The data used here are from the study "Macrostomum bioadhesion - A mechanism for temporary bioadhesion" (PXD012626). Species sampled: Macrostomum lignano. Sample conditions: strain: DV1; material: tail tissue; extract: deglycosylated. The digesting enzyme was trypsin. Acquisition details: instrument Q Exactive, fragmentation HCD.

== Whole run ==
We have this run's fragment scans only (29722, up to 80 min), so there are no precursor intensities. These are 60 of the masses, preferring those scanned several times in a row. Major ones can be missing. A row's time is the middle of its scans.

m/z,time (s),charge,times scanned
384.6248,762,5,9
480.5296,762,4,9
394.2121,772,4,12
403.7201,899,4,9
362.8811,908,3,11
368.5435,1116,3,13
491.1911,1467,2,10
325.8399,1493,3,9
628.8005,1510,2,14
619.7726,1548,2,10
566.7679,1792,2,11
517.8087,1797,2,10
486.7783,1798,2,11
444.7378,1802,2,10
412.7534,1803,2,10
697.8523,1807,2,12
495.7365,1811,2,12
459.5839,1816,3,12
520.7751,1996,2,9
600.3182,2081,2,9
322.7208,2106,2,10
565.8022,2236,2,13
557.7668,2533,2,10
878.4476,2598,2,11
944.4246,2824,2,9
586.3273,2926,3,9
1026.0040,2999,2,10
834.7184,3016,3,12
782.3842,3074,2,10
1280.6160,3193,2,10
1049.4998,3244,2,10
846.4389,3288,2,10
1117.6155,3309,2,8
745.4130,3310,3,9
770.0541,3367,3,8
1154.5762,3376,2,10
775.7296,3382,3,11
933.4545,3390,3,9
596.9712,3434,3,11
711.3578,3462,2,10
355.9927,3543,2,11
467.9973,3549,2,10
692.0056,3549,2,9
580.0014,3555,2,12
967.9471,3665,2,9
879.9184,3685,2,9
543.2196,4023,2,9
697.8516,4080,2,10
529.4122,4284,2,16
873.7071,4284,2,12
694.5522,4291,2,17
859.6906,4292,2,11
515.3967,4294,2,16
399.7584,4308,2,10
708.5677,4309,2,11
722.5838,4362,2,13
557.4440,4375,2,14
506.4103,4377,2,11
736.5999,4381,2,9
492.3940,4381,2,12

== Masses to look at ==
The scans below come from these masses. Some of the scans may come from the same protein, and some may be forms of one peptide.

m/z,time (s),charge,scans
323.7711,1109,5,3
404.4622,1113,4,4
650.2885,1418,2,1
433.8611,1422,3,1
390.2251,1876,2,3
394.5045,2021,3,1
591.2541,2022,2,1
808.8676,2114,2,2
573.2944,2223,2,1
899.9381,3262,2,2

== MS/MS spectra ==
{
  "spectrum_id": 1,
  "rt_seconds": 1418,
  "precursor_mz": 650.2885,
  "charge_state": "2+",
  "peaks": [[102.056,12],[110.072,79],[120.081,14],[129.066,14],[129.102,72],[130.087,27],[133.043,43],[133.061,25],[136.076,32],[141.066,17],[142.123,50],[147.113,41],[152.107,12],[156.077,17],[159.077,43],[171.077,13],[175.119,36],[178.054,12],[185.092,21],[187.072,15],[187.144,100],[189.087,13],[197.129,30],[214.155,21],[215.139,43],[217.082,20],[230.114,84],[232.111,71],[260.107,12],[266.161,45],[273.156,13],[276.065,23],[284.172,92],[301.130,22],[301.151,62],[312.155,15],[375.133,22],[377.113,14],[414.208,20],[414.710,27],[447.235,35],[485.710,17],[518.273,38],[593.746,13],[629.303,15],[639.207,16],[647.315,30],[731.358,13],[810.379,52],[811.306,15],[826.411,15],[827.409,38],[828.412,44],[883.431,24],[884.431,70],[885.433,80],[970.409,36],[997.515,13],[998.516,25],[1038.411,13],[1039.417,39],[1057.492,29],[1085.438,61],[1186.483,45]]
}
Ranking:
  ITDC[Carbamidomethyl]YEAYHK	99%
Fragment assignments: a2+ 187.144; y2+ 284.172; imm(H) 110.072; y1-H2O+ 129.102; y8+ 1085.438; y6+ 810.379; y2-H2O+ 266.161; y9+ 1186.483; imm(C(cam)) 133.043; b2+ 215.139; y1+ 147.113; y4+ 518.273; y7+ 970.409; y3+ 447.235; imm(Y) 136.076; y5+ 647.315; b2-H2O+ 197.129; y1-NH3+ 130.087; y7++ 485.710; y5-H2O+ 629.303; b3-H2O+ 312.155; int(TDC[Carbamidomethyl]) 377.113; y9++ 593.746; imm(E) 102.056

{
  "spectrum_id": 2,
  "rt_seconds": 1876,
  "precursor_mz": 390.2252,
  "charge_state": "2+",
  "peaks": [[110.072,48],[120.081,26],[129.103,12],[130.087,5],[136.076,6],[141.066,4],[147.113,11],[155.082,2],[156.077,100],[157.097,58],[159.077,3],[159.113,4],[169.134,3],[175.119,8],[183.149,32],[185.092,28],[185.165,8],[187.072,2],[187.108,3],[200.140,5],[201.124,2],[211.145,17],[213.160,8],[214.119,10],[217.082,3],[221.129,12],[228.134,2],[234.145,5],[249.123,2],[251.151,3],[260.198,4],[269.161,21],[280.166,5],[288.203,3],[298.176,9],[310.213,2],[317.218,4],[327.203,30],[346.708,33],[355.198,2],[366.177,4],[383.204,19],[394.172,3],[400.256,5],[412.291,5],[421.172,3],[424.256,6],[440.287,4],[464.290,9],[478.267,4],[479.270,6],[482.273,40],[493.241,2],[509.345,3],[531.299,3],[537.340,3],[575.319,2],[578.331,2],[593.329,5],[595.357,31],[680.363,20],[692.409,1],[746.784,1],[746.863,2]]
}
Ranking:
  SPLVNLH	99%
Fragment assignments: y1+ 156.077; a2+ 157.097; imm(H) 110.072; y4+ 482.273; y6++ 346.708; int(PL-CO) 183.149; y5+ 595.357; int(LVN) 327.203; b2+ 185.092; y2+ 269.161; y3+ 383.204; int(PL) 211.145; int(VN) 214.119; b3+ 298.176; int(LV-CO) 185.165; int(LV) 213.160; int(PLVN) 424.256; b3-H2O+ 280.166; int(NL-CO) 200.140; int(LVNL) 440.287; y3-NH3+ 366.177; int(PLVNL) 537.340; y2-H2O+ 251.151; int(PLV) 310.213; int(NL) 228.134; y5-NH3+ 578.331; y6+ 692.409

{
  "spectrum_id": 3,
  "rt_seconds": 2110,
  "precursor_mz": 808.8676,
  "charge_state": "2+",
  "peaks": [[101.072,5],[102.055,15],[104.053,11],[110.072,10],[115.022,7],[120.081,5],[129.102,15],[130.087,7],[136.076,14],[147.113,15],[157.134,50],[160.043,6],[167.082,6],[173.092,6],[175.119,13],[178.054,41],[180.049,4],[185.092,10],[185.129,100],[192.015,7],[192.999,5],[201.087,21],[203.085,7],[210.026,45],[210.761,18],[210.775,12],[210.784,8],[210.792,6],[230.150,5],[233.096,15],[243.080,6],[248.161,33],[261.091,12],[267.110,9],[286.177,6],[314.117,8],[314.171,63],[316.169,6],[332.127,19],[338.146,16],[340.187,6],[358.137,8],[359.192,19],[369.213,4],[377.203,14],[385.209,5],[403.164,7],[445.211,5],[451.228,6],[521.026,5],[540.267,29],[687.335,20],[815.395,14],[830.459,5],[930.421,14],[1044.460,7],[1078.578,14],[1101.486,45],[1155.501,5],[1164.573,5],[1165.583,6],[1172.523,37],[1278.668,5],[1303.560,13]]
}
Ranking:
  LAEMAGNDQFYETK	99%
Fragment assignments: b2+ 185.129; b3+ 314.171; a2+ 157.134; y9+ 1101.486; y10+ 1172.523; y2+ 248.161; y4+ 540.267; int(AE) 201.087; y5+ 687.335; y3-H2O+ 359.192; int(AEM) 332.127; y1+ 147.113; imm(E) 102.055; int(EM-CO) 233.096; y1-H2O+ 129.102; y3+ 377.203; y6+ 815.395; y7+ 930.421; imm(Y) 136.076; y11+ 1303.560; int(EM) 261.091; imm(M) 104.053; int(NDQ) 358.137; int(AEM-H2O) 314.117; y8+ 1044.460; int(AEMA) 403.164; int(MA) 203.085; y1-NH3+ 130.087; int(AE-CO) 173.092; a3+ 286.177; int(EM-H2O) 243.080; y2-H2O+ 230.150; b4+ 445.211; imm(F) 120.081; imm(Q) 101.072; y10-NH3+ 1155.501

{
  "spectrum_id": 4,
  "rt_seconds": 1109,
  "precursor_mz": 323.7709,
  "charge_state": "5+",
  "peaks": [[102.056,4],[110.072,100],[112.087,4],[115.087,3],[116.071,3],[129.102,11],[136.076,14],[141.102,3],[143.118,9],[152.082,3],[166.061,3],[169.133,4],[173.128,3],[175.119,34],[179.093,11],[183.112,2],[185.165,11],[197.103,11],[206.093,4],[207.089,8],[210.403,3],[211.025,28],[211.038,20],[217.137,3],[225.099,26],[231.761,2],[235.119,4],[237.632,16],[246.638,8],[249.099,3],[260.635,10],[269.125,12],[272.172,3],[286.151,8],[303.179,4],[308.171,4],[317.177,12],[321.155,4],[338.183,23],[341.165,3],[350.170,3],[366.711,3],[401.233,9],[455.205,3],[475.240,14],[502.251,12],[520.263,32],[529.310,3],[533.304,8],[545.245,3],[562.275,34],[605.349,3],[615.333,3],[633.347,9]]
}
Ranking:
  ERPHLVPSHSHYR	99%
Fragment assignments: imm(H) 110.072; y4+ 562.275; y1+ 175.119; b4+ 520.263; int(SH) 225.099; y2+ 338.183; y3+ 475.240; imm(Y) 136.076; b4-H2O+ 502.251; b5++ 317.177; b2-NH3+ 269.125; int(SH-CO) 197.103; b4++ 260.635; b5+ 633.347; b2+ 286.151; int(SH-H2O) 207.089; int(PH) 235.119; b5-H2O++ 308.171; imm(R-NH3) 112.087; a1+ 102.056; y2-NH3+ 321.155; y5-H2O++ 341.165; b6++ 366.711; y5++ 350.170; b5-H2O+ 615.333; a5+ 605.349; y4-NH3+ 545.245

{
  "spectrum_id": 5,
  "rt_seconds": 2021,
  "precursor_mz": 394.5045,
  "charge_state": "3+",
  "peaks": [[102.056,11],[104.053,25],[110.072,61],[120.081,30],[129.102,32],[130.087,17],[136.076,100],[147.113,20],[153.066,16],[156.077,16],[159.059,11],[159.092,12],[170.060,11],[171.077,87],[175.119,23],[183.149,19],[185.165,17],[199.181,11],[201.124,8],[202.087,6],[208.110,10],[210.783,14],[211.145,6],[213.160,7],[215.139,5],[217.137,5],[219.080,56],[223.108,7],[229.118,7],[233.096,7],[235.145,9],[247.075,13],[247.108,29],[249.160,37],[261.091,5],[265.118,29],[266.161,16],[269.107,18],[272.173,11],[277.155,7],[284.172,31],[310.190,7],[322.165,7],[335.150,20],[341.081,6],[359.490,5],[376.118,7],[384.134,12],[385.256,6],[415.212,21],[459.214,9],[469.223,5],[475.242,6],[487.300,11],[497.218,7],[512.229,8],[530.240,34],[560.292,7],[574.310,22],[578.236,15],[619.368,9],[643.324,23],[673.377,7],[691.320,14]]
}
Ranking:
  DMEYLDMHK	99%
Fragment assignments: imm(Y) 136.076; imm(H) 110.072; a2+ 219.080; y4+ 530.240; y1-H2O+ 129.102; y2+ 284.172; imm(M) 104.053; y5+ 643.324; y3+ 415.212; y1+ 147.113; y1-NH3+ 130.087; y2-H2O+ 266.161; b2+ 247.075; int(DMH) 384.134; imm(E) 102.056; y3++ 208.110; y7-H2O++ 459.214; y4-H2O+ 512.229; b3+ 376.118; y5++ 322.165; int(LDMH) 497.218

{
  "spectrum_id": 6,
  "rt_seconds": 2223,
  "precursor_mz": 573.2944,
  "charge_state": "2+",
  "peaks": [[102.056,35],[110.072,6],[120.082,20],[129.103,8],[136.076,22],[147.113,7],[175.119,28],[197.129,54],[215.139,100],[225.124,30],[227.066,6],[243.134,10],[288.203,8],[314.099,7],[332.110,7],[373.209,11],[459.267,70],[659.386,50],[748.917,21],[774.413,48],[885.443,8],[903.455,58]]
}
Ranking:
  ELEDSLGNLR	99%
Fragment assignments: a2+ 215.139; y4+ 459.267; y8+ 903.455; y6+ 659.386; y7+ 774.413; a1+ 102.056; b2-H2O+ 225.124; y1+ 175.119; b2+ 243.134; y8-H2O+ 885.443; y2+ 288.203; int(EDS-H2O) 314.099; int(EDS) 332.110

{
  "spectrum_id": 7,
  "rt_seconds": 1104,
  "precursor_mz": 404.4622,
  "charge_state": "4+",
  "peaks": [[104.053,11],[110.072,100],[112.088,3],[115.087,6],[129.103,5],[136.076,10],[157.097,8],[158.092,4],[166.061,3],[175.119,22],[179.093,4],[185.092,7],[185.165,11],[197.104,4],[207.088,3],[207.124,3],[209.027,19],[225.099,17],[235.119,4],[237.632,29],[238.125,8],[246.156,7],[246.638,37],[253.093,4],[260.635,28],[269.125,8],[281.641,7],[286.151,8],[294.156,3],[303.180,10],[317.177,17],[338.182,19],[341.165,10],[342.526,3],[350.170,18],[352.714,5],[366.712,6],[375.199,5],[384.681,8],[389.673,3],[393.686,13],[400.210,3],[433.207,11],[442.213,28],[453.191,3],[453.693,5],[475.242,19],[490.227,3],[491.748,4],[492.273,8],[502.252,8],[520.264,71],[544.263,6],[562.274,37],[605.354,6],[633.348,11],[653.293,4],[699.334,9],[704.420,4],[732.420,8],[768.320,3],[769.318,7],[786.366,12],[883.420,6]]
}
Same neutral mass as scan 4, in a different charge state and at about the same time. The peaks in common include scan 4's b5+, b5++, b6++, y1+, y2+, y3+, y4+ and y5++.
Ranking:
  ERPHLVPSHSHYR	99%
Fragment assignments: imm(H) 110.072; b4+ 520.264; y4+ 562.274; y7++ 442.213; b4++ 260.635; y1+ 175.119; y3+ 475.242; y2+ 338.182; y5++ 350.170; int(SH) 225.099; b5++ 317.177; y6++ 393.686; y6+ 786.366; b5+ 633.348; y7-H2O++ 433.207; imm(Y) 136.076; y5-H2O++ 341.165; y5+ 699.334; b2-NH3+ 269.125; y3++ 238.125; b2+ 286.151; b6+ 732.420; b4-H2O+ 502.252; y6-H2O++ 384.681; int(PS-CO) 157.097; y4++ 281.641; int(PS) 185.092; y7+ 883.420; b6++ 366.712; y4-H2O+ 544.263; a5+ 605.354; y8++ 491.748; int(SH-CO) 197.104; int(PH) 235.119; y1-NH3+ 158.092; a6+ 704.420; int(SH-H2O) 207.088; imm(R-NH3) 112.088; int(PH-CO) 207.124; precursor-NH3++++ 400.210
Apparently also in the isolation window: MATHDYDEAR [z=3] - y2+ 246.156; y3+ 375.199; y4+ 490.227; y5+ 653.293; y6+ 768.320

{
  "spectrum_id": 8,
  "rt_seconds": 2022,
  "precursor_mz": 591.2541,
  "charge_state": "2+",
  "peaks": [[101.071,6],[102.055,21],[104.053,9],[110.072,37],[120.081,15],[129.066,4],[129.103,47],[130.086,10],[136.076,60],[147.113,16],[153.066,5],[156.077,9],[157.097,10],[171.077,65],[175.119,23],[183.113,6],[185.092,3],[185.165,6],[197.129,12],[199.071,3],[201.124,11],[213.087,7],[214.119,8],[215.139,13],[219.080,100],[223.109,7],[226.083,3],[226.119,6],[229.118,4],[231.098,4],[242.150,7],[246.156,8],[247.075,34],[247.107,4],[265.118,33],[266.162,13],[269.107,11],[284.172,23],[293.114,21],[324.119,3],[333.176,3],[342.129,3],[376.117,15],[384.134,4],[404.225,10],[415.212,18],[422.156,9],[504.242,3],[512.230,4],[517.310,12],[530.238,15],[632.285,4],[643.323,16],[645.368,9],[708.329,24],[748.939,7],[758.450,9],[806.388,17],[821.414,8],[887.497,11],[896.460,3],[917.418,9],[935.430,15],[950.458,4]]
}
The same neutral mass as scan 5, in a different charge state and at about the same time. Recurring here: scan 5's b2+, b3+, y1+, y2+, y3+, y4+ and y5+.
Ranking:
  DMEYLDMHK	99%
Fragment assignments: a2+ 219.080; imm(Y) 136.076; y1-H2O+ 129.103; imm(H) 110.072; b2+ 247.075; y2+ 284.172; imm(E) 102.055; y3+ 415.212; y6+ 806.388; y5+ 643.323; y1+ 147.113; y4+ 530.238; y7+ 935.430; b3+ 376.117; y2-H2O+ 266.162; int(MH) 269.107; int(LD-CO) 201.124; y1-NH3+ 130.086; y7-H2O+ 917.418; imm(M) 104.053; int(LD) 229.118; y4-H2O+ 512.230; int(DMH) 384.134
Apparently also in the isolation window: YEELQITAGR [z=2] - y1+ 175.119; b2+ 293.114; y4+ 404.225; b3+ 422.156; y5+ 517.310; y6+ 645.368; y7+ 758.450; y8+ 887.497

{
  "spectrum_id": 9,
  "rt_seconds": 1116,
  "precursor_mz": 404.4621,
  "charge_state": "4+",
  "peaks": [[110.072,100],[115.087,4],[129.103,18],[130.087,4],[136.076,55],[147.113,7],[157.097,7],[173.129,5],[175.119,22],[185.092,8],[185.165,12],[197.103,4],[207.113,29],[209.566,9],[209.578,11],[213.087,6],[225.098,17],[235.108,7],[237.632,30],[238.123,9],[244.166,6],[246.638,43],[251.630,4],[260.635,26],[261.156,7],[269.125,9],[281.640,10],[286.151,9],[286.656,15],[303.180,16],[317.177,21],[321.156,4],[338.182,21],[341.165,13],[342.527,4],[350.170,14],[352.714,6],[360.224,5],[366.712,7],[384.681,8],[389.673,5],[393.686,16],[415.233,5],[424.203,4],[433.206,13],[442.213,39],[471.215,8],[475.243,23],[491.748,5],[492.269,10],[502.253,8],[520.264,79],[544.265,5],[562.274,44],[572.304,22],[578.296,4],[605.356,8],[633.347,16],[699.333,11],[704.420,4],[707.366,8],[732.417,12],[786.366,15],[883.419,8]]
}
The same precursor as scan 7 and at about the same time. Recurring here: scan 7's y4++, y5+, y5++, y6+, y6++, y7+, y7++ and y8++.
Ranking:
  ERPHLVPSHSHYR	99%
Fragment assignments: imm(H) 110.072; b4+ 520.264; imm(Y) 136.076; y4+ 562.274; y7++ 442.213; b4++ 260.635; y3+ 475.243; y1+ 175.119; b5++ 317.177; y2+ 338.182; int(SH) 225.098; b5+ 633.347; y6++ 393.686; y6+ 786.366; y5++ 350.170; y7-H2O++ 433.206; y5-H2O++ 341.165; b6+ 732.417; y5+ 699.333; a4+ 492.269; y4++ 281.640; y3++ 238.123; b2-NH3+ 269.125; b2+ 286.151; b4-H2O+ 502.253; int(PS) 185.092; y6-H2O++ 384.681; y7+ 883.419; a5+ 605.356; b6++ 366.712; int(PS-CO) 157.097; y8++ 491.748; y4-H2O+ 544.265; b4-H2O++ 251.630; a6+ 704.420; int(SH-CO) 197.103; y2-NH3+ 321.156

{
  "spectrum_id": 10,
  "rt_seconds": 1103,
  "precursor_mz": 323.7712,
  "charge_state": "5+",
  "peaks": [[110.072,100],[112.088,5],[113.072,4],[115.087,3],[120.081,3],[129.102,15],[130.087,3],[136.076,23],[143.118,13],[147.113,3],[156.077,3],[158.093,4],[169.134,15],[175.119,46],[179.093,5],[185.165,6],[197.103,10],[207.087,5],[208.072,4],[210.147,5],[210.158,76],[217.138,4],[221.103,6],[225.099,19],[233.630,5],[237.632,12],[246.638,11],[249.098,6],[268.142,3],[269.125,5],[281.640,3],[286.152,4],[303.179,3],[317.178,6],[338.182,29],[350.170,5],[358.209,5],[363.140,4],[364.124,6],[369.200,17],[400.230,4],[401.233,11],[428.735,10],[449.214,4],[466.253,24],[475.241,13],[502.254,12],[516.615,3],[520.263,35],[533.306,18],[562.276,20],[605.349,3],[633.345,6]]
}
Same neutral mass as scan 7, at another charge and at about the same time. Shared peaks include that scan's b5+, b5++, y1+, y2+, y3+, y4+, y4++ and y5++.
Ranking:
  ERPHLVPSHSHYR	99%
Fragment assignments: imm(H) 110.072; y1+ 175.119; b4+ 520.263; y2+ 338.182; imm(Y) 136.076; y4+ 562.276; int(SH) 225.099; y3+ 475.241; b4-H2O+ 502.254; int(SH-CO) 197.103; b5+ 633.345; b5++ 317.178; y5++ 350.170; int(SH-H2O) 207.087; b2-NH3+ 269.125; imm(R-NH3) 112.088; b2+ 286.152; y1-NH3+ 158.093; a5+ 605.349; b2-H2O+ 268.142; y4++ 281.640

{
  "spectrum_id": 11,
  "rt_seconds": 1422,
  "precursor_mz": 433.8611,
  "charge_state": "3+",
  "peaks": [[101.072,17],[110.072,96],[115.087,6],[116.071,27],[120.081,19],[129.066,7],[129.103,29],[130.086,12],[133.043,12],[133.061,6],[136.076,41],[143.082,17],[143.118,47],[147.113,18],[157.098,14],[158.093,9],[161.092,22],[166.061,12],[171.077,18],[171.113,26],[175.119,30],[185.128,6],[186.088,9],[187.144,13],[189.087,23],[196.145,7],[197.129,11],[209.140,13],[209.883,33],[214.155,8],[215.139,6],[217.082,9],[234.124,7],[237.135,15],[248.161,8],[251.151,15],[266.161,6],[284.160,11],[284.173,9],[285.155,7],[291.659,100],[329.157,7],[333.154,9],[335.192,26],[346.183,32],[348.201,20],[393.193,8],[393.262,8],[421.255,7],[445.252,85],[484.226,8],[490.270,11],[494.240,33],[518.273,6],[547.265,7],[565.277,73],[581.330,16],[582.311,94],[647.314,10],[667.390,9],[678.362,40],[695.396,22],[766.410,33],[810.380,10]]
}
The same neutral mass as scan 1, in a different charge state and at about the same time. The peaks in common include scan 1's b2+, y1+, y2+, y4+, y5+ and y6+.
Ranking:
  ITDC[Carbamidomethyl]YEAYHK	99%
Fragment assignments: imm(H) 110.072; imm(Y) 136.076; y1-H2O+ 129.103; y1+ 147.113; a2+ 187.144; imm(C(cam)) 133.043; y1-NH3+ 130.086; b2-H2O+ 197.129; y5+ 647.314; y6+ 810.380; y2+ 284.173; y2-H2O+ 266.161; y4+ 518.273; b2+ 215.139
Apparently also in the isolation window: VGQFVSTK [z=2] - b2+ 157.098; y2+ 248.161; b3+ 285.155; y3+ 335.192; y5+ 581.330; y7+ 766.410

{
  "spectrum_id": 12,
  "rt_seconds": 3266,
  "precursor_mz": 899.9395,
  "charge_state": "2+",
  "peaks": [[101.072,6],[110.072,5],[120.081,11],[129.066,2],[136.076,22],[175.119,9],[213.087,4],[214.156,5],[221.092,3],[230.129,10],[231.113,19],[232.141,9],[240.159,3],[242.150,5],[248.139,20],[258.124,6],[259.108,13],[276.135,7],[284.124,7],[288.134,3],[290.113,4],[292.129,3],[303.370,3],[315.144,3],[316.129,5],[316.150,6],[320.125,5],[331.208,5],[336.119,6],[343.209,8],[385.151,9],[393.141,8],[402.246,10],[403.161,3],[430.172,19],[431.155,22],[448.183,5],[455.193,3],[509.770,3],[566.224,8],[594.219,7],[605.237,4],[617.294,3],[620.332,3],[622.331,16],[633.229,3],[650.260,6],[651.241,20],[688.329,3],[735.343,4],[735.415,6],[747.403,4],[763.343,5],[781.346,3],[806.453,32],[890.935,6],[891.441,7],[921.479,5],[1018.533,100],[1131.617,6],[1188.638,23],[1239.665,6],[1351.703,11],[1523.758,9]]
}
Ranking:
  QFGDYGLPDALGYAVGR	99%
Fragment assignments: y10+ 1018.533; y8+ 806.453; y12+ 1188.638; imm(Y) 136.076; b4-NH3+ 431.155; a2+ 248.139; b6-NH3+ 651.241; b4-H2O+ 430.172; y6+ 622.331; b2-NH3+ 259.108; imm(F) 120.081; y13+ 1351.703; y4+ 402.246; y2+ 232.141; y15+ 1523.758; y1+ 175.119; int(GDYG) 393.141; precursor-H2O++ iso1 891.441; b5-NH3+ 594.219; int(PDA) 284.124; b2+ 276.135; b2-H2O+ 258.124; b6-H2O+ 650.260; y7+ 735.415; a1+ 101.072; y11+ 1131.617; precursor-H2O++ 890.935; int(GDY) 336.119; int(FGD) 320.125; int(ALG) 242.150; y3+ 331.208; b4+ 448.183; y9+ 921.479; b7-H2O+ 763.343; b3-NH3+ 316.129; int(PD) 213.087; b3-H2O+ 315.144; int(GYA) 292.129; int(PDALGY) 617.294; y10++ 509.770; b7+ 781.346; int(YG) 221.092

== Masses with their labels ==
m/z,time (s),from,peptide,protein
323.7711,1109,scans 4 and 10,ERPHLVPSHSHYR,Uncharacterized protein (A0A267G731)
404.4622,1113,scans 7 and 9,ERPHLVPSHSHYR,Uncharacterized protein (A0A267G731)
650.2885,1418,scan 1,ITDC[Carbamidomethyl]YEAYHK,Uncharacterized protein (A0A267G731)
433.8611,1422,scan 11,ITDC[Carbamidomethyl]YEAYHK,Uncharacterized protein (A0A267G731)
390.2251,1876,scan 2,SPLVNLH,Uncharacterized protein (A0A267G731)
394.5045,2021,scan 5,DMEYLDMHK,Uncharacterized protein (A0A267G731)
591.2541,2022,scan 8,DMEYLDMHK,Uncharacterized protein (A0A267G731)
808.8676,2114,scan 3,LAEMAGNDQFYETK,Uncharacterized protein (A0A267G731)
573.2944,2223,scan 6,ELEDSLGNLR,Uncharacterized protein (A0A267G731)
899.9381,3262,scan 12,QFGDYGLPDALGYAVGR,Uncharacterized protein (A0A267G731)

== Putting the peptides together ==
- Scans 1, 2, 3, 4, 5, 6, 7, 8, 9, 10, 11 and 12: 7 peptides of Uncharacterized protein (BOX15_Mlig014936g1, A0A267G731). These scans cover residues 76-84, 87-103, 109-122, 132-144, 190-199 and 244-260 of its 260 residues.